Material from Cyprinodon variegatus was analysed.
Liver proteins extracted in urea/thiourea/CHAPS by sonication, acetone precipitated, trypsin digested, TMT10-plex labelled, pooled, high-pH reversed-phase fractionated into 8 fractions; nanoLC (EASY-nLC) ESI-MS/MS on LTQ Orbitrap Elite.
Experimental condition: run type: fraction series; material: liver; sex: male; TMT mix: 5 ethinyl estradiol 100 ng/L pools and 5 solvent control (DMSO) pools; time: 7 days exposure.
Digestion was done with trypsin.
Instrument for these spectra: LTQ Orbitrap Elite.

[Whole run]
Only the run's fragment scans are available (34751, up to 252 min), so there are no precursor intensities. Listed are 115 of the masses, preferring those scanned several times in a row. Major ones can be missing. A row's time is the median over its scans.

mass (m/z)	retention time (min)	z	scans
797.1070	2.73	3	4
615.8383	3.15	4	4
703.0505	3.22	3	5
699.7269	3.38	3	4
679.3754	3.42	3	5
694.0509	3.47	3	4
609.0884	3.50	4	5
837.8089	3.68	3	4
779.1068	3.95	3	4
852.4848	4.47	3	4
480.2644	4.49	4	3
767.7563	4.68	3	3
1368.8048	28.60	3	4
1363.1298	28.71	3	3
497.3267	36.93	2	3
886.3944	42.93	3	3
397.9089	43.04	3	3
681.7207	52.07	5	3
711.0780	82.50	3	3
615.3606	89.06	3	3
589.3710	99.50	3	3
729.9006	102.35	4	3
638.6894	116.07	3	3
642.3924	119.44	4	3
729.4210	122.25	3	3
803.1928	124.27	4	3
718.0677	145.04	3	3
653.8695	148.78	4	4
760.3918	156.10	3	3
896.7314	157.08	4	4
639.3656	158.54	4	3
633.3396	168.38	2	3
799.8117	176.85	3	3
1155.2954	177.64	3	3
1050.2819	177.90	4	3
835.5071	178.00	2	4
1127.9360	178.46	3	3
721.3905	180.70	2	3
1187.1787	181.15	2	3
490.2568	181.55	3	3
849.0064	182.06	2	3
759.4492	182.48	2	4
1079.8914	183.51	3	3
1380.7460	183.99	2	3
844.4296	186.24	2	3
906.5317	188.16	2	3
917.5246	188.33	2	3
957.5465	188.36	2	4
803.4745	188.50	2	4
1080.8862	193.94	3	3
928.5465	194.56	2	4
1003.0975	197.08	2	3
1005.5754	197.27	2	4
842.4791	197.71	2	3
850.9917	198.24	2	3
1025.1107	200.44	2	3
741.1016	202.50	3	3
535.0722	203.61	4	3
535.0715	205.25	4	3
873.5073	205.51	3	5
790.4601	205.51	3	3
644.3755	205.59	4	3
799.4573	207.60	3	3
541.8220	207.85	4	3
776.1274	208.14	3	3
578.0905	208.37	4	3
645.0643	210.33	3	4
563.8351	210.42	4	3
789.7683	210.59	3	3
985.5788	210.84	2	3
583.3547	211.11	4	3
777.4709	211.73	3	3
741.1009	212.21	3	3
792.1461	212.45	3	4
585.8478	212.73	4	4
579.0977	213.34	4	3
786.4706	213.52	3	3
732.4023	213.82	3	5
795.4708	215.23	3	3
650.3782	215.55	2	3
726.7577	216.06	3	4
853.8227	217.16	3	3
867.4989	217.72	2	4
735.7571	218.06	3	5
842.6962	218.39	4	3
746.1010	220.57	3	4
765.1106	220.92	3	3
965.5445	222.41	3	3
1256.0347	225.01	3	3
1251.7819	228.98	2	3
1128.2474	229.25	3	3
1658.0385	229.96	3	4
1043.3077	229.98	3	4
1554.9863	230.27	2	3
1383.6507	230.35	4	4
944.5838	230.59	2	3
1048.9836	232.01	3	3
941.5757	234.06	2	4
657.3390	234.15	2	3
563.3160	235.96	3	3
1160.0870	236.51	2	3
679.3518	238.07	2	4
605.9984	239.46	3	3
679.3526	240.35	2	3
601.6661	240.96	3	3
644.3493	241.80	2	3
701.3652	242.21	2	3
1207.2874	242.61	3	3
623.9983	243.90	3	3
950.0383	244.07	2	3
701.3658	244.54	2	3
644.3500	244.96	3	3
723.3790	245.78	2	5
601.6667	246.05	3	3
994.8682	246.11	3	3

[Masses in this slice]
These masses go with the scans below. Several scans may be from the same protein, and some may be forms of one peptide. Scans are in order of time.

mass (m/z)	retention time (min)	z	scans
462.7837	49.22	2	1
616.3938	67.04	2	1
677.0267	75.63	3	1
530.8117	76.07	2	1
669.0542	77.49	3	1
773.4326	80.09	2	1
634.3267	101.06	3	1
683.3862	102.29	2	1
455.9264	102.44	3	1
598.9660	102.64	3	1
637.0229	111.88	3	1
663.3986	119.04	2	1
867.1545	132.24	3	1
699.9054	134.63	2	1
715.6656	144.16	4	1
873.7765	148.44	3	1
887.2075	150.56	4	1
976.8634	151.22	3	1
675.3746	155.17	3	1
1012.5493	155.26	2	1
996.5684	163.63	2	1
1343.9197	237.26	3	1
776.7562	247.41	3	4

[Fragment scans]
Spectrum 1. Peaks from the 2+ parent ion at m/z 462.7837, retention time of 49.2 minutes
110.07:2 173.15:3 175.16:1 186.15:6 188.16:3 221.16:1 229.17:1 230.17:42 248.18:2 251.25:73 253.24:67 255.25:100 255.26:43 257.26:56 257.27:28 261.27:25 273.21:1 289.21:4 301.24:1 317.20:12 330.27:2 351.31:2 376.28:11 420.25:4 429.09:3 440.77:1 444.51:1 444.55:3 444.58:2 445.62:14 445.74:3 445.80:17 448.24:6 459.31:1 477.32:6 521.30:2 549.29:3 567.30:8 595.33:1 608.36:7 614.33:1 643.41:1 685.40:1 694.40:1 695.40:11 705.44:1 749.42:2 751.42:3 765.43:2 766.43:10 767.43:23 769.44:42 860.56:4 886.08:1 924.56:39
Peptide call: not identified

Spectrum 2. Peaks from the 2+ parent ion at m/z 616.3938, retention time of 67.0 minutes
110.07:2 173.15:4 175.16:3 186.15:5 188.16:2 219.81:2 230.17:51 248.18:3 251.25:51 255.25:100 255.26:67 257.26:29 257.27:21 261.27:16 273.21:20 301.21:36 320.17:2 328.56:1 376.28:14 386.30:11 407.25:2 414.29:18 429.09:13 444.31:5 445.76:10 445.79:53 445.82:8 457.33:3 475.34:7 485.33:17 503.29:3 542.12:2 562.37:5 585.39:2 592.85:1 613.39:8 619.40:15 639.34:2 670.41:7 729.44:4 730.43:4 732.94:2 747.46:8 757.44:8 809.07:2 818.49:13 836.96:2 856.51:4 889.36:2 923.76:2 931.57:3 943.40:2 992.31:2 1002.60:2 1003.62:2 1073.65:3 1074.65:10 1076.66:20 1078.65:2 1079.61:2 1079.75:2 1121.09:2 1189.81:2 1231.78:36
Peptide call: [+229.1629]-AIAQGSVK[+229.1629], 0.99
Protein: Carboxypeptidase (A0A3Q2EE52)
What each peak is:
110.07 2 n/a
173.15 4 n/a
175.16 3 n/a
186.15 5 n/a
188.16 2 n/a
219.81 2 n/a
230.17 51 intact tag
248.18 3 n/a
251.25 51 n/a
255.25 100 n/a
255.26 67 n/a
257.26 29 n/a
257.27 21 n/a
261.27 16 n/a
273.21 20 a1
301.21 36 b1
320.17 2 n/a
328.56 1 n/a
376.28 14 y1
386.30 11 a2
407.25 2 n/a
414.29 18 b2
429.09 13 n/a
444.31 5 n/a
445.76 10 n/a
445.79 53 n/a
445.82 8 n/a
457.33 3 a3
475.34 7 y2
485.33 17 b3
503.29 3 n/a
542.12 2 n/a
562.37 5 y3
585.39 2 a4
592.85 1 n/a
613.39 8 b4
619.40 15 y4
639.34 2 n/a
670.41 7 b5
729.44 4 y5-H2O
730.43 4 y5-NH3
732.94 2 n/a
747.46 8 y5
757.44 8 b6
809.07 2 n/a
818.49 13 y6
836.96 2 n/a
856.51 4 b7
889.36 2 n/a
923.76 2 n/a
931.57 3 y7
943.40 2 n/a
992.31 2 n/a
1002.60 2 n/a
1003.62 2 n/a
1073.65 3 n/a
1074.65 10 n/a
1076.66 20 n/a
1078.65 2 n/a
1079.61 2 n/a
1079.75 2 n/a
1121.09 2 n/a
1189.81 2 n/a
1231.78 36 precursor

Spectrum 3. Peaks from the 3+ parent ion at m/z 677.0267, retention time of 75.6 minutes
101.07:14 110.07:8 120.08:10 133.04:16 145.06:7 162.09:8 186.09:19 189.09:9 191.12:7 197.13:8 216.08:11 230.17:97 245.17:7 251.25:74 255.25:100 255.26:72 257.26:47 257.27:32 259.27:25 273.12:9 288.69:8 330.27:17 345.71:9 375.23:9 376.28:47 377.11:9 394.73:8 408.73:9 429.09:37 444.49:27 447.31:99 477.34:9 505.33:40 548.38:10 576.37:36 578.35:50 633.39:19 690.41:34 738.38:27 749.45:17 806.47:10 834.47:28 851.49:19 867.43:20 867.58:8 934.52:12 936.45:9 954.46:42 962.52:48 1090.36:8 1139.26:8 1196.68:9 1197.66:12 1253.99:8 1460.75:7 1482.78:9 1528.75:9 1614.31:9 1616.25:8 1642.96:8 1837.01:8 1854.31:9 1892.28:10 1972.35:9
Peptide call: K[+229.1629]FAGGSGQISEC[+57.0215]MAK[+229.1629], 0.99
Protein: Amine oxidase (A0A3Q2DHG4)
What each peak is:
101.07 14 imm. Q
110.07 8 n/a
120.08 10 imm. F
133.04 16 imm. C(cam)
145.06 7 n/a
162.09 8 n/a
186.09 19 AGG internal
189.09 9 n/a
191.12 7 n/a
197.13 8 n/a
216.08 11 n/a
230.17 97 intact tag
245.17 7 n/a
251.25 74 n/a
255.25 100 n/a
255.26 72 n/a
257.26 47 n/a
257.27 32 n/a
259.27 25 n/a
273.12 9 SGQ internal
288.69 8 b3(2+)
330.27 17 a1
345.71 9 b5(2+)
375.23 9 n/a
376.28 47 y1
377.11 9 SEC[+57.0215] internal
394.73 8 n/a
408.73 9 b7-H2O(2+)
429.09 37 n/a
444.49 27 n/a
447.31 99 y2
477.34 9 a2
505.33 40 b2
548.38 10 a3
576.37 36 b3
578.35 50 y3
633.39 19 b4
690.41 34 b5
738.38 27 y4
749.45 17 n/a
806.47 10 a7
834.47 28 b7
851.49 19 n/a
867.43 20 y5
867.58 8 n/a
934.52 12 n/a
936.45 9 y6-H2O
954.46 42 y6
962.52 48 b8
1090.36 8 n/a
1139.26 8 n/a
1196.68 9 n/a
1197.66 12 n/a
1253.99 8 n/a
1460.75 7 n/a
1482.78 9 n/a
1528.75 9 n/a
1614.31 9 n/a
1616.25 8 n/a
1642.96 8 n/a
1837.01 8 n/a
1854.31 9 n/a
1892.28 10 n/a
1972.35 9 n/a

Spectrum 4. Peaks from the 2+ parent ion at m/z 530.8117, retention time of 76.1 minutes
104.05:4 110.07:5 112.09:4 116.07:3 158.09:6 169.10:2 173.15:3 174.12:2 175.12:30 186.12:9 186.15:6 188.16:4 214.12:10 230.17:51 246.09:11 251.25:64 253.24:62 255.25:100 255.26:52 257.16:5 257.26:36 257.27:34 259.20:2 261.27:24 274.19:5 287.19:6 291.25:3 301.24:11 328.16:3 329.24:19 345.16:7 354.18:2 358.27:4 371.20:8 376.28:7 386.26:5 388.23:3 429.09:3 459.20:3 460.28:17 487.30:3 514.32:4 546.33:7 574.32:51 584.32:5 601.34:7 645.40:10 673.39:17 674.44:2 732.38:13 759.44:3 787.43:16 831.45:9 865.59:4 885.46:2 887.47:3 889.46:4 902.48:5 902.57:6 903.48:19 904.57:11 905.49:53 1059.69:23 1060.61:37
Peptide call: [+229.1629]-VMNVNVR, 0.99
Protein: Zgc:101858 (A0A3Q2E055)
What each peak is:
104.05 4 imm. M
110.07 5 n/a
112.09 4 imm. R-NH3
116.07 3 n/a
158.09 6 y1-NH3
169.10 2 n/a
173.15 3 n/a
174.12 2 n/a
175.12 30 y1
186.12 9 n/a
186.15 6 n/a
188.16 4 n/a
214.12 10 n/a
230.17 51 intact tag
246.09 11 n/a
251.25 64 n/a
253.24 62 n/a
255.25 100 n/a
255.26 52 n/a
257.16 5 y2-NH3
257.26 36 n/a
257.27 34 n/a
259.20 2 n/a
261.27 24 n/a
274.19 5 y2
287.19 6 n/a
291.25 3 n/a
301.24 11 a1
328.16 3 NVN internal
329.24 19 b1
345.16 7 MNV internal
354.18 2 n/a
358.27 4 n/a
371.20 8 y3-NH3
376.28 7 n/a
386.26 5 n/a
388.23 3 y3
429.09 3 n/a
459.20 3 MNVN internal
460.28 17 b2
487.30 3 y4
514.32 4 n/a
546.33 7 a3
574.32 51 b3
584.32 5 y5-NH3
601.34 7 y5
645.40 10 a4
673.39 17 b4
674.44 2 n/a
732.38 13 y6
759.44 3 a5
787.43 16 b5
831.45 9 n/a
865.59 4 n/a
885.46 2 n/a
887.47 3 n/a
889.46 4 n/a
902.48 5 n/a
902.57 6 n/a
903.48 19 n/a
904.57 11 n/a
905.49 53 n/a
1059.69 23 n/a
1060.61 37 precursor

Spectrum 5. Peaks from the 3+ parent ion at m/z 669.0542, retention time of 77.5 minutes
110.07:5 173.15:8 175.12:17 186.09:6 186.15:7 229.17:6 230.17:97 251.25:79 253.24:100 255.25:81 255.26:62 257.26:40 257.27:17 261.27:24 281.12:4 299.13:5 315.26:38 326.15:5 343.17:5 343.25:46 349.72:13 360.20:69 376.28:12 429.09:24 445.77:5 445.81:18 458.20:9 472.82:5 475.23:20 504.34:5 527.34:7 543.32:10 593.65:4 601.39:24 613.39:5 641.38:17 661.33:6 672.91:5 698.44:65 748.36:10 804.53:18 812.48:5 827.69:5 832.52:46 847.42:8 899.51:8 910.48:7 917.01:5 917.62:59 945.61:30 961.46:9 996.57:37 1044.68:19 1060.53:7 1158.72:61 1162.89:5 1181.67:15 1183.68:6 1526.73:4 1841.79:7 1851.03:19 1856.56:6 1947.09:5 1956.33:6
Peptide call: [+229.1629]-TK[+229.1629]GSIVNVSSVN[+0.9840]GQR, 0.99
Protein: Zgc:101858 (A0A3Q2E055)
What each peak is:
110.07 5 n/a
173.15 8 n/a
175.12 17 y1
186.09 6 n/a
186.15 7 n/a
229.17 6 n/a
230.17 97 intact tag
251.25 79 n/a
253.24 100 n/a
255.25 81 n/a
255.26 62 n/a
257.26 40 n/a
257.27 17 n/a
261.27 24 n/a
281.12 4 n/a
299.13 5 n/a
315.26 38 n/a
326.15 5 n/a
343.17 5 y3-NH3
343.25 46 n/a
349.72 13 n/a
360.20 69 y3
376.28 12 n/a
429.09 24 n/a
445.77 5 n/a
445.81 18 n/a
458.20 9 y4-NH3
472.82 5 n/a
475.23 20 y4
504.34 5 n/a
527.34 7 n/a
543.32 10 n/a
593.65 4 n/a
601.39 24 n/a
613.39 5 n/a
641.38 17 n/a
661.33 6 y6
672.91 5 b9(2+)
698.44 65 n/a
748.36 10 y7
804.53 18 a4
812.48 5 n/a
827.69 5 n/a
832.52 46 b4
847.42 8 y8
899.51 8 n/a
910.48 7 n/a
917.01 5 n/a
917.62 59 a5
945.61 30 b5
961.46 9 y9
996.57 37 n/a
1044.68 19 b6
1060.53 7 y10
1158.72 61 b7
1162.89 5 n/a
1181.67 15 n/a
1183.68 6 n/a
1526.73 4 n/a
1841.79 7 n/a
1851.03 19 n/a
1856.56 6 n/a
1947.09 5 n/a
1956.33 6 n/a

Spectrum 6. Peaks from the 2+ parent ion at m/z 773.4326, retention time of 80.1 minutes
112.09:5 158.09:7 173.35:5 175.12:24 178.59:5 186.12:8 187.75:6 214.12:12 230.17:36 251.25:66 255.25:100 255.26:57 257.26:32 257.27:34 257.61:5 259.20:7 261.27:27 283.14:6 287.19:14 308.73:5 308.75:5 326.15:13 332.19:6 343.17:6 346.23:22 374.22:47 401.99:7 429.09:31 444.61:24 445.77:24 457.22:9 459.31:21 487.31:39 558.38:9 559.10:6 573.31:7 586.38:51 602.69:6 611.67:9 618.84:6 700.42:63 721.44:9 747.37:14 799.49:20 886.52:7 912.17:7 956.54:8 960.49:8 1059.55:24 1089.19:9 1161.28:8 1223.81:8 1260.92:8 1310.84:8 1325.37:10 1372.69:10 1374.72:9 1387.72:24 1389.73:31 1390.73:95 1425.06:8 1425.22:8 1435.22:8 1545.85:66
Peptide call: [+229.1629]-GSIVNVSSVNGQR, 0.99
Protein: Zgc:101858 (A0A3Q2E055)
What each peak is:
112.09 5 imm. R-NH3
158.09 7 y1-NH3
173.35 5 n/a
175.12 24 y1
178.59 5 n/a
186.12 8 n/a
187.75 6 n/a
214.12 12 n/a
230.17 36 intact tag
251.25 66 n/a
255.25 100 n/a
255.26 57 n/a
257.26 32 n/a
257.27 34 n/a
257.61 5 n/a
259.20 7 a1
261.27 27 n/a
283.14 6 n/a
287.19 14 b1
308.73 5 n/a
308.75 5 n/a
326.15 13 n/a
332.19 6 n/a
343.17 6 y3-NH3
346.23 22 a2
374.22 47 b2
401.99 7 n/a
429.09 31 n/a
444.61 24 n/a
445.77 24 n/a
457.22 9 y4-NH3
459.31 21 a3
487.31 39 b3
558.38 9 a4
559.10 6 n/a
573.31 7 y5
586.38 51 b4
602.69 6 n/a
611.67 9 n/a
618.84 6 n/a
700.42 63 b5
721.44 9 n/a
747.37 14 y7
799.49 20 b6
886.52 7 b7
912.17 7 n/a
956.54 8 n/a
960.49 8 y9
1059.55 24 y10
1089.19 9 n/a
1161.28 8 n/a
1223.81 8 n/a
1260.92 8 n/a
1310.84 8 n/a
1325.37 10 n/a
1372.69 10 n/a
1374.72 9 n/a
1387.72 24 n/a
1389.73 31 n/a
1390.73 95 n/a
1425.06 8 n/a
1425.22 8 n/a
1435.22 8 n/a
1545.85 66 precursor

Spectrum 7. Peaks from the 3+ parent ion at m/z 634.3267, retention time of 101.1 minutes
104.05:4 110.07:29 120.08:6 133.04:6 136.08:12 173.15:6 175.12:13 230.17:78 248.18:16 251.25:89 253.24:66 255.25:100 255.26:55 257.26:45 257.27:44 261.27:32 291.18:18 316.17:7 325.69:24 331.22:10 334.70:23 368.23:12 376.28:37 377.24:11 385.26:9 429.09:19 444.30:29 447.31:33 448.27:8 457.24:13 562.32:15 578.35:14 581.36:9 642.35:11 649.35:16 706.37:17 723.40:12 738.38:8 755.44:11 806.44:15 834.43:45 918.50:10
Relative to scan 3, the neutral mass is about 128.10 Da lighter. Shared peaks include scan 3's y1, y2, y3 and y4. Moved by the same mass: that scan's b2 to 377.24 (b1 here), b3 to 448.27 (b2 here), b5 to 562.32 (b4 here), b7 to 706.37 (b6 here), b8 to 834.43 (b7 here).
Peptide call: [+229.1629]-FAGGSGQISEC[+57.0215]MAK[+229.1629], 0.99
Protein: Amine oxidase (A0A3Q2DHG4)
What each peak is:
104.05 4 imm. M
110.07 29 n/a
120.08 6 imm. F
133.04 6 imm. C(cam)
136.08 12 n/a
173.15 6 n/a
175.12 13 n/a
230.17 78 intact tag
248.18 16 n/a
251.25 89 n/a
253.24 66 n/a
255.25 100 n/a
255.26 55 n/a
257.26 45 n/a
257.27 44 n/a
261.27 32 n/a
291.18 18 n/a
316.17 7 n/a
325.69 24 n/a
331.22 10 n/a
334.70 23 n/a
368.23 12 n/a
376.28 37 y1
377.24 11 b1
385.26 9 n/a
429.09 19 n/a
444.30 29 n/a
447.31 33 y2
448.27 8 b2
457.24 13 n/a
562.32 15 b4
578.35 14 y3
581.36 9 n/a
642.35 11 n/a
649.35 16 b5
706.37 17 b6
723.40 12 n/a
738.38 8 y4
755.44 11 n/a
806.44 15 a7
834.43 45 b7
918.50 10 n/a

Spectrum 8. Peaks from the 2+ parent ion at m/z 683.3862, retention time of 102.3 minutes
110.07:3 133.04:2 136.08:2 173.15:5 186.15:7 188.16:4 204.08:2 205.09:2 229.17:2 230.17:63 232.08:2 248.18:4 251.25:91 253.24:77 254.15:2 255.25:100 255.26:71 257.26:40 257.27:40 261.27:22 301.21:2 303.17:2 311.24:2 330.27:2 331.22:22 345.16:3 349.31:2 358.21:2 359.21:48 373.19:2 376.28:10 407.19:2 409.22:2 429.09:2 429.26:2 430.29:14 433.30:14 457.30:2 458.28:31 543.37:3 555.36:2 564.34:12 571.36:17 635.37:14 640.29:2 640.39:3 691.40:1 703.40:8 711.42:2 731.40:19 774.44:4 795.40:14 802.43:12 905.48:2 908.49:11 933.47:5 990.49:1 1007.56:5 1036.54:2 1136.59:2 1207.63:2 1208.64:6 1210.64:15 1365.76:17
Peptide call: [+229.1629]-EVLC[+57.0215]AMGK[+229.1629], 0.99
Protein: Amine oxidase (A0A3Q2DHG4)
What each peak is:
110.07 3 n/a
133.04 2 imm. C(cam)
136.08 2 n/a
173.15 5 n/a
186.15 7 n/a
188.16 4 n/a
204.08 2 n/a
205.09 2 n/a
229.17 2 n/a
230.17 63 intact tag
232.08 2 n/a
248.18 4 n/a
251.25 91 n/a
253.24 77 n/a
254.15 2 n/a
255.25 100 n/a
255.26 71 n/a
257.26 40 n/a
257.27 40 n/a
261.27 22 n/a
301.21 2 n/a
303.17 2 n/a
311.24 2 n/a
330.27 2 n/a
331.22 22 a1
345.16 3 LC[+57.0215]A internal
349.31 2 n/a
358.21 2 n/a
359.21 48 b1
373.19 2 VLC[+57.0215] internal
376.28 10 y1
407.19 2 n/a
409.22 2 n/a
429.09 2 n/a
429.26 2 n/a
430.29 14 a2
433.30 14 y2
457.30 2 n/a
458.28 31 b2
543.37 3 a3
555.36 2 n/a
564.34 12 y3
571.36 17 b3
635.37 14 y4
640.29 2 n/a
640.39 3 n/a
691.40 1 n/a
703.40 8 a4
711.42 2 n/a
731.40 19 b4
774.44 4 a5
795.40 14 y5
802.43 12 b5
905.48 2 a6
908.49 11 y6
933.47 5 b6
990.49 1 b7
1007.56 5 y7
1036.54 2 n/a
1136.59 2 n/a
1207.63 2 n/a
1208.64 6 n/a
1210.64 15 n/a
1365.76 17 precursor

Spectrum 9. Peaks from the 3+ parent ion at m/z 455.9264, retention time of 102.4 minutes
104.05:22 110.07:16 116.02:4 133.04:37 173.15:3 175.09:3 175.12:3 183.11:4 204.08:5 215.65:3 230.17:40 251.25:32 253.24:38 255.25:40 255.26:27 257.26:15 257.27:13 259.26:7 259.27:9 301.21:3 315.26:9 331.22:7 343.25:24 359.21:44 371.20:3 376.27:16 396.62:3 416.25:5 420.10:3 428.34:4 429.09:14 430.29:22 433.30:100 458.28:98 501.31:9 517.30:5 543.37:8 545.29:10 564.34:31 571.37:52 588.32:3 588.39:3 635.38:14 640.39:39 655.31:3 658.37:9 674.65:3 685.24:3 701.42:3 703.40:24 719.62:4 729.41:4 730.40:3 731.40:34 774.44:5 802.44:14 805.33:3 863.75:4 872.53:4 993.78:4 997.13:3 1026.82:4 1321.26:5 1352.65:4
The same neutral mass as scan 8, in a different charge state and at about the same time. Shared peaks include that scan's b2, b3, b4, b5, y1, y2, y3 and y4.
Peptide call: [+229.1629]-EVLC[+57.0215]AMGK[+229.1629], 0.99
Protein: Amine oxidase (A0A3Q2DHG4)
What each peak is:
104.05 22 imm. M
110.07 16 n/a
116.02 4 n/a
133.04 37 imm. C(cam)
173.15 3 n/a
175.09 3 n/a
175.12 3 n/a
183.11 4 n/a
204.08 5 n/a
215.65 3 n/a
230.17 40 intact tag
251.25 32 n/a
253.24 38 n/a
255.25 40 n/a
255.26 27 n/a
257.26 15 n/a
257.27 13 n/a
259.26 7 n/a
259.27 9 n/a
301.21 3 n/a
315.26 9 n/a
331.22 7 a1
343.25 24 n/a
359.21 44 b1
371.20 3 n/a
376.27 16 y1
396.62 3 n/a
416.25 5 n/a
420.10 3 n/a
428.34 4 n/a
429.09 14 n/a
430.29 22 a2
433.30 100 y2
458.28 98 b2
501.31 9 n/a
517.30 5 n/a
543.37 8 a3
545.29 10 n/a
564.34 31 y3
571.37 52 b3
588.32 3 n/a
588.39 3 n/a
635.38 14 y4
640.39 39 n/a
655.31 3 n/a
658.37 9 n/a
674.65 3 n/a
685.24 3 n/a
701.42 3 n/a
703.40 24 a4
719.62 4 n/a
729.41 4 n/a
730.40 3 n/a
731.40 34 b4
774.44 5 a5
802.44 14 b5
805.33 3 n/a
863.75 4 n/a
872.53 4 n/a
993.78 4 n/a
997.13 3 n/a
1026.82 4 n/a
1321.26 5 n/a
1352.65 4 n/a

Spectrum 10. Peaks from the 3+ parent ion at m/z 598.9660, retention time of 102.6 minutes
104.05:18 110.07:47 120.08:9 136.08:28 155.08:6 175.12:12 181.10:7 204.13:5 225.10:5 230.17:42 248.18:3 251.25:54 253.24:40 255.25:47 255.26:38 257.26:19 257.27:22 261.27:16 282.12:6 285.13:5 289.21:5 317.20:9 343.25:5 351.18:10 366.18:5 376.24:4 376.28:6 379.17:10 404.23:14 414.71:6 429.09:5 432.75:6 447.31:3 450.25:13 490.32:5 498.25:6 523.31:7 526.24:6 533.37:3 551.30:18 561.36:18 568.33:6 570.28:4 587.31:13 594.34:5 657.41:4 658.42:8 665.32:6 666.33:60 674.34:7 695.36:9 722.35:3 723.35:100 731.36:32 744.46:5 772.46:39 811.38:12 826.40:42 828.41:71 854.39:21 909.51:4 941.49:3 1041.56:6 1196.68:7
Peptide call: [+229.1629]-SSFDGMLPGSHFQR, 0.99
Protein: 2-oxoglutarate dehydrogenase complex component E1 (A0A3Q2CMN0)
What each peak is:
104.05 18 imm. M
110.07 47 imm. H
120.08 9 imm. F
136.08 28 n/a
155.08 6 PG internal
175.12 12 y1
181.10 7 n/a
204.13 5 n/a
225.10 5 SH internal
230.17 42 intact tag
248.18 3 n/a
251.25 54 n/a
253.24 40 n/a
255.25 47 n/a
255.26 38 n/a
257.26 19 n/a
257.27 22 n/a
261.27 16 n/a
282.12 6 GSH internal
285.13 5 HF internal
289.21 5 a1
317.20 9 b1
343.25 5 n/a
351.18 10 n/a
366.18 5 y6(2+)
376.24 4 a2
376.28 6 n/a
379.17 10 PGSH internal
404.23 14 b2
414.71 6 y7(2+)
429.09 5 n/a
432.75 6 n/a
447.31 3 n/a
450.25 13 y3
490.32 5 n/a
498.25 6 n/a
523.31 7 a3
526.24 6 PGSHF internal
533.37 3 n/a
551.30 18 b3
561.36 18 n/a
568.33 6 n/a
570.28 4 y4-NH3
587.31 13 y4
594.34 5 n/a
657.41 4 n/a
658.42 8 n/a
665.32 6 n/a
666.33 60 b4
674.34 7 y5
695.36 9 a5
722.35 3 n/a
723.35 100 b5
731.36 32 y6
744.46 5 n/a
772.46 39 n/a
811.38 12 y7-NH3
826.40 42 a6
828.41 71 y7
854.39 21 b6
909.51 4 n/a
941.49 3 y8
1041.56 6 n/a
1196.68 7 n/a

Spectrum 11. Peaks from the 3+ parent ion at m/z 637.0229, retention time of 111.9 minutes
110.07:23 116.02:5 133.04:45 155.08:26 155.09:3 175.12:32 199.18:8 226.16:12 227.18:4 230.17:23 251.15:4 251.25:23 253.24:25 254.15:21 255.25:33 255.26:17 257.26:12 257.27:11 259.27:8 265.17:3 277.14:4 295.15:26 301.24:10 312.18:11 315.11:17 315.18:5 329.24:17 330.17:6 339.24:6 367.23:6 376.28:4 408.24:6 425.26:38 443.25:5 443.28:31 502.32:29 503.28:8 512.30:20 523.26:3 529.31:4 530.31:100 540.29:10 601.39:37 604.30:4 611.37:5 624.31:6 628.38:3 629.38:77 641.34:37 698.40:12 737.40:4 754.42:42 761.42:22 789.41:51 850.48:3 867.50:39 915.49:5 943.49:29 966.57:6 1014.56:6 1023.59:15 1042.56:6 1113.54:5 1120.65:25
Peptide call: [+229.1629]-VNSVC[+57.0215]PGVIITDIHR, 0.99
Protein: Zgc:101858 (A0A3Q2E055)
What each peak is:
110.07 23 imm. H
116.02 5 n/a
133.04 45 imm. C(cam)
155.08 26 PG internal
155.09 3 n/a
175.12 32 y1
199.18 8 II-CO internal
226.16 12 n/a
227.18 4 II internal
230.17 23 intact tag
251.15 4 IH internal
251.25 23 n/a
253.24 25 n/a
254.15 21 PGV internal
255.25 33 n/a
255.26 17 n/a
257.26 12 n/a
257.27 11 n/a
259.27 8 n/a
265.17 3 n/a
277.14 4 n/a
295.15 26 y2-NH3
301.24 10 a1
312.18 11 y2
315.11 17 C[+57.0215]PG internal
315.18 5 n/a
329.24 17 b1
330.17 6 ITD internal
339.24 6 n/a
367.23 6 PGVI internal
376.28 4 n/a
408.24 6 y3-NH3
425.26 38 y3
443.25 5 IITD internal
443.28 31 b2
502.32 29 a3
503.28 8 n/a
512.30 20 y9(2+)
523.26 3 y4-NH3
529.31 4 n/a
530.31 100 b3
540.29 10 y4
601.39 37 a4
604.30 4 n/a
611.37 5 b4-H2O
624.31 6 y5-NH3
628.38 3 n/a
629.38 77 b4
641.34 37 y5
698.40 12 n/a
737.40 4 y6-NH3
754.42 42 y6
761.42 22 a5
789.41 51 b5
850.48 3 y7-NH3
867.50 39 y7
915.49 5 a7
943.49 29 b7
966.57 6 y8
1014.56 6 a8
1023.59 15 y9
1042.56 6 b8
1113.54 5 n/a
1120.65 25 y10

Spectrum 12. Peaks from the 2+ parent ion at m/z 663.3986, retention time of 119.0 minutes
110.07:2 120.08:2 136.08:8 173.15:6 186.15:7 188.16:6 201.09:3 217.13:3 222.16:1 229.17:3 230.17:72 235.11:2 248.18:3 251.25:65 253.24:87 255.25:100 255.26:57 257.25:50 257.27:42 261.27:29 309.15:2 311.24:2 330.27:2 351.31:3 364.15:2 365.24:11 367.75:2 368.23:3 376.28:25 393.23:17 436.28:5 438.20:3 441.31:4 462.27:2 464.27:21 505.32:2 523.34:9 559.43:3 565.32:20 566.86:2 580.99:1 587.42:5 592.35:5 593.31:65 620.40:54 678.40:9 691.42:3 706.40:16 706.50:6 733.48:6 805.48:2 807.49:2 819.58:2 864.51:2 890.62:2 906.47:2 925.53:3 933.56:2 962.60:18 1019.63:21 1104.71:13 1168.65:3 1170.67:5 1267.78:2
Peptide call: [+229.1629]-YAEIPFK[+229.1629], 0.99
Protein: 4-hydroxy-2-oxoglutarate aldolase, mitochondrial (A0A3Q2CAN0)
What each peak is:
110.07 2 n/a
120.08 2 imm. F
136.08 8 imm. Y
173.15 6 n/a
186.15 7 n/a
188.16 6 n/a
201.09 3 n/a
217.13 3 n/a
222.16 1 n/a
229.17 3 n/a
230.17 72 intact tag
235.11 2 n/a
248.18 3 n/a
251.25 65 n/a
253.24 87 n/a
255.25 100 n/a
255.26 57 n/a
257.25 50 n/a
257.27 42 n/a
261.27 29 n/a
309.15 2 n/a
311.24 2 n/a
330.27 2 n/a
351.31 3 n/a
364.15 2 n/a
365.24 11 a1
367.75 2 n/a
368.23 3 n/a
376.28 25 y1
393.23 17 b1
436.28 5 a2
438.20 3 n/a
441.31 4 n/a
462.27 2 n/a
464.27 21 b2
505.32 2 n/a
523.34 9 y2
559.43 3 n/a
565.32 20 a3
566.86 2 n/a
580.99 1 n/a
587.42 5 n/a
592.35 5 n/a
593.31 65 b3
620.40 54 y3
678.40 9 a4
691.42 3 n/a
706.40 16 b4
706.50 6 n/a
733.48 6 y4
805.48 2 n/a
807.49 2 n/a
819.58 2 n/a
864.51 2 n/a
890.62 2 n/a
906.47 2 n/a
925.53 3 n/a
933.56 2 y6
962.60 18 n/a
1019.63 21 n/a
1104.71 13 n/a
1168.65 3 n/a
1170.67 5 n/a
1267.78 2 n/a
Probably mixed in: [+229.1629]-K[+229.1629]FLDGIYVSEK[+229.1629] (3+, m/z 662.73): y2 = 505.32, y3 = 592.35, y4 = 691.42, b4 = 962.60, b5 = 1019.63

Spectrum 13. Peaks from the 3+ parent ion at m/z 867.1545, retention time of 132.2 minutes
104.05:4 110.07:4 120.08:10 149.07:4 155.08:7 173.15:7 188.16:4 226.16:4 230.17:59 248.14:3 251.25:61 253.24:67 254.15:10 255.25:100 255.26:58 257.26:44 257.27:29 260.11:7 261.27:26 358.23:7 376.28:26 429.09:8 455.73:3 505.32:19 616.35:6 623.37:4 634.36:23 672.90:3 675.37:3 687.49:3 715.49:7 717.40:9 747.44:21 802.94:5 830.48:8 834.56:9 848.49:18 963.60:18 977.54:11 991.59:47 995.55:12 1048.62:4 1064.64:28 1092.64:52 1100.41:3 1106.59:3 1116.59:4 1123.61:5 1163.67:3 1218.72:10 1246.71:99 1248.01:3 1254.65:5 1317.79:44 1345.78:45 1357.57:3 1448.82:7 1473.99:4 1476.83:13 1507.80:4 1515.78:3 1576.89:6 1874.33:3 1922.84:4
Peptide call: [+229.1629]-QK[+229.1629]FETPGVMQFTLEEK[+229.1629], 0.99
Protein: 2-oxoglutarate dehydrogenase complex component E1 (A0A3Q2CMN0)
What each peak is:
104.05 4 imm. M
110.07 4 n/a
120.08 10 imm. F
149.07 4 n/a
155.08 7 PG internal
173.15 7 n/a
188.16 4 n/a
226.16 4 n/a
230.17 59 intact tag
248.14 3 n/a
251.25 61 n/a
253.24 67 n/a
254.15 10 PGV internal
255.25 100 n/a
255.26 58 n/a
257.26 44 n/a
257.27 29 n/a
260.11 7 MQ internal
261.27 26 n/a
358.23 7 b1
376.28 26 y1
429.09 8 n/a
455.73 3 n/a
505.32 19 y2
616.35 6 y3-H2O
623.37 4 n/a
634.36 23 y3
672.90 3 n/a
675.37 3 n/a
687.49 3 a2
715.49 7 b2
717.40 9 n/a
747.44 21 y4
802.94 5 b10(2+)
830.48 8 y5-H2O
834.56 9 a3
848.49 18 y5
963.60 18 a4
977.54 11 y6-H2O
991.59 47 b4
995.55 12 y6
1048.62 4 n/a
1064.64 28 n/a
1092.64 52 b5
1100.41 3 n/a
1106.59 3 y7-NH3
1116.59 4 n/a
1123.61 5 y7
1163.67 3 n/a
1218.72 10 a7
1246.71 99 b7
1248.01 3 n/a
1254.65 5 y8
1317.79 44 a8
1345.78 45 b8
1357.57 3 n/a
1448.82 7 a9
1473.99 4 n/a
1476.83 13 b9
1507.80 4 y11
1515.78 3 n/a
1576.89 6 n/a
1874.33 3 n/a
1922.84 4 n/a

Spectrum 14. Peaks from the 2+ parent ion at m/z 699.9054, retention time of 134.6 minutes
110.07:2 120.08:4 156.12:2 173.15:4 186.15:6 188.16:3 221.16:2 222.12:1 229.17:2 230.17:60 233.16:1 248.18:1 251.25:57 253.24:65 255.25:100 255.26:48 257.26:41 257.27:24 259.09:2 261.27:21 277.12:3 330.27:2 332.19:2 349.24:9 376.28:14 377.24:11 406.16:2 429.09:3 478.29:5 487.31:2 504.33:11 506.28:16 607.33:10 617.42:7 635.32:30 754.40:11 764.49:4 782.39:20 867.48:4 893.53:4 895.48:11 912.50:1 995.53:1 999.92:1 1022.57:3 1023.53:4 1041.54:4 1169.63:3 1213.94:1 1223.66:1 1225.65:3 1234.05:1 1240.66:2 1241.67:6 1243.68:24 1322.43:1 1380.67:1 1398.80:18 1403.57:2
Peptide call: [+229.1629]-FEEFLQK[+229.1629], 0.99
Protein: 2-oxoglutarate dehydrogenase complex component E1 (A0A3Q2CMN0)
What each peak is:
110.07 2 n/a
120.08 4 imm. F
156.12 2 n/a
173.15 4 n/a
186.15 6 n/a
188.16 3 n/a
221.16 2 n/a
222.12 1 n/a
229.17 2 n/a
230.17 60 intact tag
233.16 1 n/a
248.18 1 n/a
251.25 57 n/a
253.24 65 n/a
255.25 100 n/a
255.26 48 n/a
257.26 41 n/a
257.27 24 n/a
259.09 2 n/a
261.27 21 n/a
277.12 3 n/a
330.27 2 n/a
332.19 2 n/a
349.24 9 a1
376.28 14 y1
377.24 11 b1
406.16 2 EEF internal
429.09 3 n/a
478.29 5 a2
487.31 2 y2-NH3
504.33 11 y2
506.28 16 b2
607.33 10 a3
617.42 7 y3
635.32 30 b3
754.40 11 a4
764.49 4 y4
782.39 20 b4
867.48 4 a5
893.53 4 y5
895.48 11 b5
912.50 1 n/a
995.53 1 n/a
999.92 1 n/a
1022.57 3 y6
1023.53 4 b6
1041.54 4 n/a
1169.63 3 n/a
1213.94 1 n/a
1223.66 1 n/a
1225.65 3 n/a
1234.05 1 n/a
1240.66 2 n/a
1241.67 6 n/a
1243.68 24 n/a
1322.43 1 n/a
1380.67 1 n/a
1398.80 18 precursor
1403.57 2 n/a

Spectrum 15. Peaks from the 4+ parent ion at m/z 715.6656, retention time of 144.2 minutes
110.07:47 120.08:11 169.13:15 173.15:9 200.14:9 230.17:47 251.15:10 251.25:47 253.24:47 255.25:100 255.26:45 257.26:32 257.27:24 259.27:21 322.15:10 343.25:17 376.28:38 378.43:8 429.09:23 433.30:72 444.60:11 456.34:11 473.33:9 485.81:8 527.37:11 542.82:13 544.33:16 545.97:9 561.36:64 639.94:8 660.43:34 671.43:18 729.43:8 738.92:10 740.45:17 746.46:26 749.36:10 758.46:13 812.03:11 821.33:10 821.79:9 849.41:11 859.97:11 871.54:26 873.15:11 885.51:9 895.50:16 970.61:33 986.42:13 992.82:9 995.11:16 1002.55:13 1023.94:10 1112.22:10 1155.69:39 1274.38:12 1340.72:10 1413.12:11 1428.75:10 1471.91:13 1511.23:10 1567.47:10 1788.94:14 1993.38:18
Peptide call: [+229.1629]-NITLSLVANPSHLEAVDPVVQGK[+229.1629], 0.95
Protein: 2-oxoglutarate dehydrogenase complex component E1 (A0A3Q2CMN0)
What each peak is:
110.07 47 imm. H
120.08 11 n/a
169.13 15 n/a
173.15 9 n/a
200.14 9 n/a
230.17 47 intact tag
251.15 10 n/a
251.25 47 n/a
253.24 47 n/a
255.25 100 n/a
255.26 45 n/a
257.26 32 n/a
257.27 24 n/a
259.27 21 n/a
322.15 10 PSH internal
343.25 17 n/a
376.28 38 y1
378.43 8 n/a
429.09 23 n/a
433.30 72 y2
444.60 11 n/a
456.34 11 n/a
473.33 9 n/a
485.81 8 n/a
527.37 11 n/a
542.82 13 n/a
544.33 16 y3-NH3
545.97 9 n/a
561.36 64 y3
639.94 8 n/a
660.43 34 y4
671.43 18 b4
729.43 8 n/a
738.92 10 b12(2+)
740.45 17 b5-H2O
746.46 26 n/a
749.36 10 n/a
758.46 13 b5
812.03 11 n/a
821.33 10 n/a
821.79 9 n/a
849.41 11 n/a
859.97 11 n/a
871.54 26 b6
873.15 11 n/a
885.51 9 n/a
895.50 16 b15(2+)
970.61 33 b7
986.42 13 n/a
992.82 9 n/a
995.11 16 n/a
1002.55 13 b17(2+)
1023.94 10 n/a
1112.22 10 n/a
1155.69 39 b9
1274.38 12 n/a
1340.72 10 n/a
1413.12 11 n/a
1428.75 10 n/a
1471.91 13 n/a
1511.23 10 n/a
1567.47 10 n/a
1788.94 14 n/a
1993.38 18 n/a

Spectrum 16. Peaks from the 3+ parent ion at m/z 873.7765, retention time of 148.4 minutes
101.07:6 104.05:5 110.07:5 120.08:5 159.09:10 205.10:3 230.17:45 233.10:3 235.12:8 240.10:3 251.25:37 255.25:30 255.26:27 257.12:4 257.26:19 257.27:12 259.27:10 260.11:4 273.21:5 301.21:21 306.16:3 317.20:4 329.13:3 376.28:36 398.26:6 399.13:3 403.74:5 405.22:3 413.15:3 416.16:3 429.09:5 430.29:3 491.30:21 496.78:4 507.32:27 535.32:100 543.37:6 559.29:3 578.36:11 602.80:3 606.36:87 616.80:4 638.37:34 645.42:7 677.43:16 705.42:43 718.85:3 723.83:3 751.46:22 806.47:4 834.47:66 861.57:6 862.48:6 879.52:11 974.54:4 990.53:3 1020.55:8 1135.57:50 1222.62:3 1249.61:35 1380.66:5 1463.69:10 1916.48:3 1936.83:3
Peptide call: [+229.1629]-APHAVEWDNMTMQQLFDK[+229.1629], 0.99
Protein: Amine oxidase (A0A3Q2DHG4)
What each peak is:
101.07 6 imm. Q
104.05 5 imm. M
110.07 5 imm. H
120.08 5 imm. F
159.09 10 imm. W
205.10 3 MT-CO internal
230.17 45 intact tag
233.10 3 MT internal
235.12 8 PH internal
240.10 3 n/a
251.25 37 n/a
255.25 30 n/a
255.26 27 n/a
257.12 4 QQ internal
257.26 19 n/a
257.27 12 n/a
259.27 10 n/a
260.11 4 MQ internal
273.21 5 a1
301.21 21 b1
306.16 3 PHA internal
317.20 4 n/a
329.13 3 n/a
376.28 36 y1
398.26 6 b2
399.13 3 n/a
403.74 5 n/a
405.22 3 PHAV internal
413.15 3 n/a
416.16 3 WDN internal
429.09 5 n/a
430.29 3 n/a
491.30 21 y2
496.78 4 n/a
507.32 27 a3
535.32 100 b3
543.37 6 n/a
559.29 3 b8-H2O(2+)
578.36 11 a4
602.80 3 n/a
606.36 87 b4
616.80 4 b9-NH3(2+)
638.37 34 y3
645.42 7 n/a
677.43 16 a5
705.42 43 b5
718.85 3 n/a
723.83 3 n/a
751.46 22 y4
806.47 4 a6
834.47 66 b6
861.57 6 n/a
862.48 6 y5-NH3
879.52 11 y5
974.54 4 n/a
990.53 3 n/a
1020.55 8 b7
1135.57 50 b8
1222.62 3 n/a
1249.61 35 b9
1380.66 5 b10
1463.69 10 b11-H2O
1916.48 3 n/a
1936.83 3 n/a

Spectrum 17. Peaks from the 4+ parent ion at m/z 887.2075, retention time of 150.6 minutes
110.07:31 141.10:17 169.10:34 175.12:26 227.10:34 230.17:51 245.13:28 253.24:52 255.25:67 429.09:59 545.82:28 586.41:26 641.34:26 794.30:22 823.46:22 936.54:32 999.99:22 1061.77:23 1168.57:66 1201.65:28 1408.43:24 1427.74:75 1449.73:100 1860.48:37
Peptide call: [+229.1629]-IHQSQIHQPEPESQEVPALPFVTSFWER, 0.90
Protein: Amine oxidase (A0A3Q2DHG4)
What each peak is:
110.07 31 imm. H
141.10 17 PA-CO internal
169.10 34 PA internal
175.12 26 y1
227.10 34 n/a
230.17 51 intact tag
245.13 28 PF internal
253.24 52 n/a
255.25 67 n/a
429.09 59 n/a
545.82 28 n/a
586.41 26 n/a
641.34 26 y10(2+)
794.30 22 n/a
823.46 22 b5
936.54 32 b6
999.99 22 n/a
1061.77 23 n/a
1168.57 66 y9
1201.65 28 b8
1408.43 24 n/a
1427.74 75 b10
1449.73 100 y12
1860.48 37 n/a

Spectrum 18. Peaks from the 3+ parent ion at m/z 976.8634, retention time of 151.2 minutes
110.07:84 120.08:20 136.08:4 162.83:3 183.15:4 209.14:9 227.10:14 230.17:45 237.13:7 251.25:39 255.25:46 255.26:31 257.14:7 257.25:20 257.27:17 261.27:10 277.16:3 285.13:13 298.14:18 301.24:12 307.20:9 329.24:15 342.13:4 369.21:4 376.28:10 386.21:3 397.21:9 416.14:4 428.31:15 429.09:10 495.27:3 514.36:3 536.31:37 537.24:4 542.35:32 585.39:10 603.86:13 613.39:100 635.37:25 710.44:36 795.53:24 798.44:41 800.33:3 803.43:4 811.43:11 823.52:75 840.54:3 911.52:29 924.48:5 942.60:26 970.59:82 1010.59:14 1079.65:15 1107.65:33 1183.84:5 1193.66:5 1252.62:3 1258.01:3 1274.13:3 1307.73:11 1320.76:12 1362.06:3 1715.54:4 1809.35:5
Peptide call: [+229.1629]-VVNAPIFHVNADDPEAVIYVC[+57.0215]K[+229.1629], 0.99
Protein: 2-oxoglutarate dehydrogenase complex component E1 (A0A3Q2CMN0)
What each peak is:
110.07 84 imm. H
120.08 20 imm. F
136.08 4 imm. Y
162.83 3 n/a
183.15 4 n/a
209.14 9 HV-CO internal
227.10 14 PE internal
230.17 45 intact tag
237.13 7 HV internal
251.25 39 n/a
255.25 46 n/a
255.26 31 n/a
257.14 7 FH-CO internal
257.25 20 n/a
257.27 17 n/a
261.27 10 n/a
277.16 3 IY internal
285.13 13 FH internal
298.14 18 PEA internal
301.24 12 a1
307.20 9 n/a
329.24 15 b1
342.13 4 DPE internal
369.21 4 n/a
376.28 10 y1
386.21 3 n/a
397.21 9 PEAV internal
416.14 4 NADD internal
428.31 15 b2
429.09 10 n/a
495.27 3 PIFH internal
514.36 3 a3
536.31 37 y2
537.24 4 n/a
542.35 32 b3
585.39 10 a4
603.86 13 b9(2+)
613.39 100 b4
635.37 25 y3
710.44 36 b5
795.53 24 a6
798.44 41 y4
800.33 3 n/a
803.43 4 n/a
811.43 11 b13(2+)
823.52 75 b6
840.54 3 n/a
911.52 29 y5
924.48 5 b15(2+)
942.60 26 a7
970.59 82 b7
1010.59 14 y6
1079.65 15 a8
1107.65 33 b8
1183.84 5 n/a
1193.66 5 n/a
1252.62 3 n/a
1258.01 3 n/a
1274.13 3 n/a
1307.73 11 y9
1320.76 12 b10
1362.06 3 n/a
1715.54 4 n/a
1809.35 5 n/a

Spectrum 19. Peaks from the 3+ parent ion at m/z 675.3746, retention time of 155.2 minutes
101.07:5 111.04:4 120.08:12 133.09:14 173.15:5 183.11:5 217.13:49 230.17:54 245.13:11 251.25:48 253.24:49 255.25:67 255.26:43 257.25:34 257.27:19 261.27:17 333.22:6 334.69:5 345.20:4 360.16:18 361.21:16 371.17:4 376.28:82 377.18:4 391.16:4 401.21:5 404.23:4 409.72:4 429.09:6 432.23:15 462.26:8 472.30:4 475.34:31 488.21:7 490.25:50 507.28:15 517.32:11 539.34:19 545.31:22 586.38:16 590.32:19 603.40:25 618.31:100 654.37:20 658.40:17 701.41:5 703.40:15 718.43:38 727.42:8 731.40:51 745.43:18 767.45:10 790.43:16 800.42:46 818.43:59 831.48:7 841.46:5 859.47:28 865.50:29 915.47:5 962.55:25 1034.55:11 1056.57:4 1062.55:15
Peptide call: [+229.1629]-MEQLSPFPFDQVK[+229.1629], 0.90
Protein: 2-oxoglutarate dehydrogenase complex component E1 (A0A3Q2CMN0)
What each peak is:
101.07 5 imm. Q
111.04 4 n/a
120.08 12 imm. F
133.09 14 n/a
173.15 5 n/a
183.11 5 n/a
217.13 49 PF-CO internal
230.17 54 intact tag
245.13 11 PF internal
251.25 48 n/a
253.24 49 n/a
255.25 67 n/a
255.26 43 n/a
257.25 34 n/a
257.27 19 n/a
261.27 17 n/a
333.22 6 a1
334.69 5 n/a
345.20 4 n/a
360.16 18 PFD internal
361.21 16 b1
371.17 4 n/a
376.28 82 y1
377.18 4 n/a
391.16 4 FDQ internal
401.21 5 n/a
404.23 4 n/a
409.72 4 n/a
429.09 6 n/a
432.23 15 n/a
462.26 8 a2
472.30 4 n/a
475.34 31 y2
488.21 7 PFDQ internal
490.25 50 b2
507.28 15 n/a
517.32 11 n/a
539.34 19 n/a
545.31 22 n/a
586.38 16 y3-NH3
590.32 19 a3
603.40 25 y3
618.31 100 b3
654.37 20 n/a
658.40 17 n/a
701.41 5 y4-NH3
703.40 15 a4
718.43 38 y4
727.42 8 n/a
731.40 51 b4
745.43 18 n/a
767.45 10 n/a
790.43 16 a5
800.42 46 b5-H2O
818.43 59 b5
831.48 7 n/a
841.46 5 n/a
859.47 28 n/a
865.50 29 y5
915.47 5 b6
962.55 25 y6
1034.55 11 a7
1056.57 4 n/a
1062.55 15 b7

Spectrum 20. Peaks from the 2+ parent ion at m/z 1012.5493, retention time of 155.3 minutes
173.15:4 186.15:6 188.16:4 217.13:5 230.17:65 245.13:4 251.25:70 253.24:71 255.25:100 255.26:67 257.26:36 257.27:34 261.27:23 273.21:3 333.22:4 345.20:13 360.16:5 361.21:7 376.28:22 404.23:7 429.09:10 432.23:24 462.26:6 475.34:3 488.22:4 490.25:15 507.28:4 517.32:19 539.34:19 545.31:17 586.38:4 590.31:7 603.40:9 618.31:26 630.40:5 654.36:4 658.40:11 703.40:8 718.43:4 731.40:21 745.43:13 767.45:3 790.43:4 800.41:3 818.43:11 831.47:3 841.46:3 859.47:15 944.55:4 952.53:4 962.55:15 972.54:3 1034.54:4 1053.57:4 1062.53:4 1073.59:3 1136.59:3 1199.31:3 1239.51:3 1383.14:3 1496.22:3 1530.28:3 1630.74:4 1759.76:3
The same neutral mass as scan 19, in a different charge state and at about the same time. The peaks in common include scan 19's b3, b4, b5, y1, y2, y3, y4 and y6.
Peptide call: [+229.1629]-MEQLSPFPFDQVK[+229.1629], 0.99
Protein: 2-oxoglutarate dehydrogenase complex component E1 (A0A3Q2CMN0)
What each peak is:
173.15 4 n/a
186.15 6 n/a
188.16 4 n/a
217.13 5 n/a
230.17 65 intact tag
245.13 4 n/a
251.25 70 n/a
253.24 71 n/a
255.25 100 n/a
255.26 67 n/a
257.26 36 n/a
257.27 34 n/a
261.27 23 n/a
273.21 3 n/a
333.22 4 a1
345.20 13 n/a
360.16 5 n/a
361.21 7 b1
376.28 22 y1
404.23 7 n/a
429.09 10 n/a
432.23 24 n/a
462.26 6 a2
475.34 3 y2
488.22 4 n/a
490.25 15 b2
507.28 4 n/a
517.32 19 n/a
539.34 19 n/a
545.31 17 n/a
586.38 4 y3-NH3
590.31 7 a3
603.40 9 y3
618.31 26 b3
630.40 5 n/a
654.36 4 n/a
658.40 11 n/a
703.40 8 a4
718.43 4 y4
731.40 21 b4
745.43 13 n/a
767.45 3 n/a
790.43 4 a5
800.41 3 b5-H2O
818.43 11 b5
831.47 3 n/a
841.46 3 n/a
859.47 15 n/a
944.55 4 y6-H2O
952.53 4 n/a
962.55 15 y6
972.54 3 n/a
1034.54 4 n/a
1053.57 4 n/a
1062.53 4 n/a
1073.59 3 n/a
1136.59 3 n/a
1199.31 3 n/a
1239.51 3 n/a
1383.14 3 n/a
1496.22 3 n/a
1530.28 3 n/a
1630.74 4 n/a
1759.76 3 n/a

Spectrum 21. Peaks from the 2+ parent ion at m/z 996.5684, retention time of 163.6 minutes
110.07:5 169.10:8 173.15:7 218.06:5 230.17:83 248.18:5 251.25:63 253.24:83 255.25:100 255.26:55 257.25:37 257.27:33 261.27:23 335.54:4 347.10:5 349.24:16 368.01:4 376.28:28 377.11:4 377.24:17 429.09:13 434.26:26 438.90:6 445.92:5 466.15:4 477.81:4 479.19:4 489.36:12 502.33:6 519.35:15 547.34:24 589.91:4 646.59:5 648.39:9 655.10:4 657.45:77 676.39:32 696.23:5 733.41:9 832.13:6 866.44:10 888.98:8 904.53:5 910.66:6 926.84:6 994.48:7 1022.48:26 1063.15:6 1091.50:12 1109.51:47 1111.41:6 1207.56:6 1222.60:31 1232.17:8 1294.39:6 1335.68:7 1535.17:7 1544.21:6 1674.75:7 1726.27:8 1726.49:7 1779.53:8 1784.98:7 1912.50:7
Peptide call: [+229.1629]-FGLEGC[+57.0215]ESLIPALK[+229.1629], 0.99
Protein: 2-oxoglutarate dehydrogenase complex component E1 (A0A3Q2CMN0)
What each peak is:
110.07 5 n/a
169.10 8 n/a
173.15 7 n/a
218.06 5 n/a
230.17 83 intact tag
248.18 5 n/a
251.25 63 n/a
253.24 83 n/a
255.25 100 n/a
255.26 55 n/a
257.25 37 n/a
257.27 33 n/a
261.27 23 n/a
335.54 4 n/a
347.10 5 EGC[+57.0215] internal
349.24 16 a1
368.01 4 n/a
376.28 28 y1
377.11 4 C[+57.0215]ES internal
377.24 17 b1
429.09 13 n/a
434.26 26 b2
438.90 6 n/a
445.92 5 n/a
466.15 4 n/a
477.81 4 n/a
479.19 4 n/a
489.36 12 y2
502.33 6 n/a
519.35 15 a3
547.34 24 b3
589.91 4 n/a
646.59 5 n/a
648.39 9 a4
655.10 4 n/a
657.45 77 y4
676.39 32 b4
696.23 5 n/a
733.41 9 b5
832.13 6 n/a
866.44 10 n/a
888.98 8 n/a
904.53 5 n/a
910.66 6 n/a
926.84 6 n/a
994.48 7 a7
1022.48 26 b7
1063.15 6 n/a
1091.50 12 b8-H2O
1109.51 47 b8
1111.41 6 n/a
1207.56 6 n/a
1222.60 31 b9
1232.17 8 n/a
1294.39 6 n/a
1335.68 7 b10
1535.17 7 n/a
1544.21 6 n/a
1674.75 7 n/a
1726.27 8 n/a
1726.49 7 n/a
1779.53 8 n/a
1784.98 7 n/a
1912.50 7 n/a

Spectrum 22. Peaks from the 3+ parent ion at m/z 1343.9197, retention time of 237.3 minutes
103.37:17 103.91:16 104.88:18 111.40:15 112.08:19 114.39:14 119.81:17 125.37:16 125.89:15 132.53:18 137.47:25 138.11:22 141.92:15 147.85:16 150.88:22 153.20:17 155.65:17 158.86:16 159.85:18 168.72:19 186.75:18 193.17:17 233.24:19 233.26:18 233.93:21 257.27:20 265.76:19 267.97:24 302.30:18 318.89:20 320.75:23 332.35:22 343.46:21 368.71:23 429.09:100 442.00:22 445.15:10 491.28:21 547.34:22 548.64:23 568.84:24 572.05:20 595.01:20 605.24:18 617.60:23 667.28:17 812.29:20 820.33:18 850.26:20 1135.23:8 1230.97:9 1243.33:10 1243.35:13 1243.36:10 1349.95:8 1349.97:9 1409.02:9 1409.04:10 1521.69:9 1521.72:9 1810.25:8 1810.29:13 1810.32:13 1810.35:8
Peptide call: unidentified

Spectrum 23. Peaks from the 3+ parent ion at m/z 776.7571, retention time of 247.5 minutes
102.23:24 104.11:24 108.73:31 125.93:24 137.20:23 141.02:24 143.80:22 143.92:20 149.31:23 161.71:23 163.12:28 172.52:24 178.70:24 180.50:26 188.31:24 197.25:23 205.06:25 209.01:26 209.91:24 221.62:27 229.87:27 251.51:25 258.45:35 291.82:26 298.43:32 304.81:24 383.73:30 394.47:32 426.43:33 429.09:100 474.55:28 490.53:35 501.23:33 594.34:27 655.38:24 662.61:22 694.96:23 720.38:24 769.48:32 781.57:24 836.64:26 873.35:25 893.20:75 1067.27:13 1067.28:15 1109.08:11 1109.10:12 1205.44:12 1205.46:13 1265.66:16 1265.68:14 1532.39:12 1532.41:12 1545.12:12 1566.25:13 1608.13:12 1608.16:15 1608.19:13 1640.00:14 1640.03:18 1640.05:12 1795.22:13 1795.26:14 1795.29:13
Peptide call: unknown

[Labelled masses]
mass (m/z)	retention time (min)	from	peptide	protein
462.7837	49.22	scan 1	no label	-
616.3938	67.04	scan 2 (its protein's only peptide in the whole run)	[+229.1629]-AIAQGSVK[+229.1629]	Carboxypeptidase (A0A3Q2EE52) (rests on one peptide)
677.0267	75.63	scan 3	K[+229.1629]FAGGSGQISEC[+57.0215]MAK[+229.1629]	Amine oxidase (A0A3Q2DHG4)
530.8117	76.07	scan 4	[+229.1629]-VMNVNVR	Zgc:101858 (A0A3Q2E055)
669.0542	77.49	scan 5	[+229.1629]-TK[+229.1629]GSIVNVSSVN[+0.9840]GQR	Zgc:101858 (A0A3Q2E055)
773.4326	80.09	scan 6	[+229.1629]-GSIVNVSSVNGQR	Zgc:101858 (A0A3Q2E055)
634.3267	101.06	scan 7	[+229.1629]-FAGGSGQISEC[+57.0215]MAK[+229.1629]	Amine oxidase (A0A3Q2DHG4)
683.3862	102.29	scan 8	[+229.1629]-EVLC[+57.0215]AMGK[+229.1629]	Amine oxidase (A0A3Q2DHG4)
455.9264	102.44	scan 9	[+229.1629]-EVLC[+57.0215]AMGK[+229.1629]	Amine oxidase (A0A3Q2DHG4)
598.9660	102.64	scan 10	[+229.1629]-SSFDGMLPGSHFQR	2-oxoglutarate dehydrogenase complex component E1 (A0A3Q2CMN0)
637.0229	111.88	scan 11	[+229.1629]-VNSVC[+57.0215]PGVIITDIHR	Zgc:101858 (A0A3Q2E055)
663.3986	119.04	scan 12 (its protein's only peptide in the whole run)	[+229.1629]-YAEIPFK[+229.1629]	4-hydroxy-2-oxoglutarate aldolase, mitochondrial (A0A3Q2CAN0) (rests on one peptide)
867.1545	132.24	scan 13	[+229.1629]-QK[+229.1629]FETPGVMQFTLEEK[+229.1629]	2-oxoglutarate dehydrogenase complex component E1 (A0A3Q2CMN0)
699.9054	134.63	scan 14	[+229.1629]-FEEFLQK[+229.1629]	2-oxoglutarate dehydrogenase complex component E1 (A0A3Q2CMN0)
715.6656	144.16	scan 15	[+229.1629]-NITLSLVANPSHLEAVDPVVQGK[+229.1629]	2-oxoglutarate dehydrogenase complex component E1 (A0A3Q2CMN0)
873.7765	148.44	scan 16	[+229.1629]-APHAVEWDNMTMQQLFDK[+229.1629]	Amine oxidase (A0A3Q2DHG4)
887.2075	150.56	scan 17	[+229.1629]-IHQSQIHQPEPESQEVPALPFVTSFWER	Amine oxidase (A0A3Q2DHG4)
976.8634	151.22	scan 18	[+229.1629]-VVNAPIFHVNADDPEAVIYVC[+57.0215]K[+229.1629]	2-oxoglutarate dehydrogenase complex component E1 (A0A3Q2CMN0)
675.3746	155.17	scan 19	[+229.1629]-MEQLSPFPFDQVK[+229.1629]	2-oxoglutarate dehydrogenase complex component E1 (A0A3Q2CMN0)
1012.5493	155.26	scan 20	[+229.1629]-MEQLSPFPFDQVK[+229.1629]	2-oxoglutarate dehydrogenase complex component E1 (A0A3Q2CMN0)
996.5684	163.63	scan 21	[+229.1629]-FGLEGC[+57.0215]ESLIPALK[+229.1629]	2-oxoglutarate dehydrogenase complex component E1 (A0A3Q2CMN0)
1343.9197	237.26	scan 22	no label	-
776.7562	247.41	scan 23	no label	-

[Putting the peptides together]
- Scans 3, 7, 8, 9, 16 and 17: 5 peptides of Amine oxidase (A0A3Q2DHG4). These scans cover residues 117-134, 189-203 and 392-427 of its 464 residues.
- Scans 4, 5, 6 and 11: 4 peptides of Zgc:101858 (A0A3Q2E055). These scans cover residues 119-125, 141-155 and 188-202 of its 265 residues.
- Scans 10, 13, 14, 15, 18, 19, 20 and 21: 7 peptides of 2-oxoglutarate dehydrogenase complex component E1 (A0A3Q2CMN0). These scans cover residues 255-270, 283-289, 297-310, 384-406, 486-507, 888-901 and 948-960 of its 1041 residues.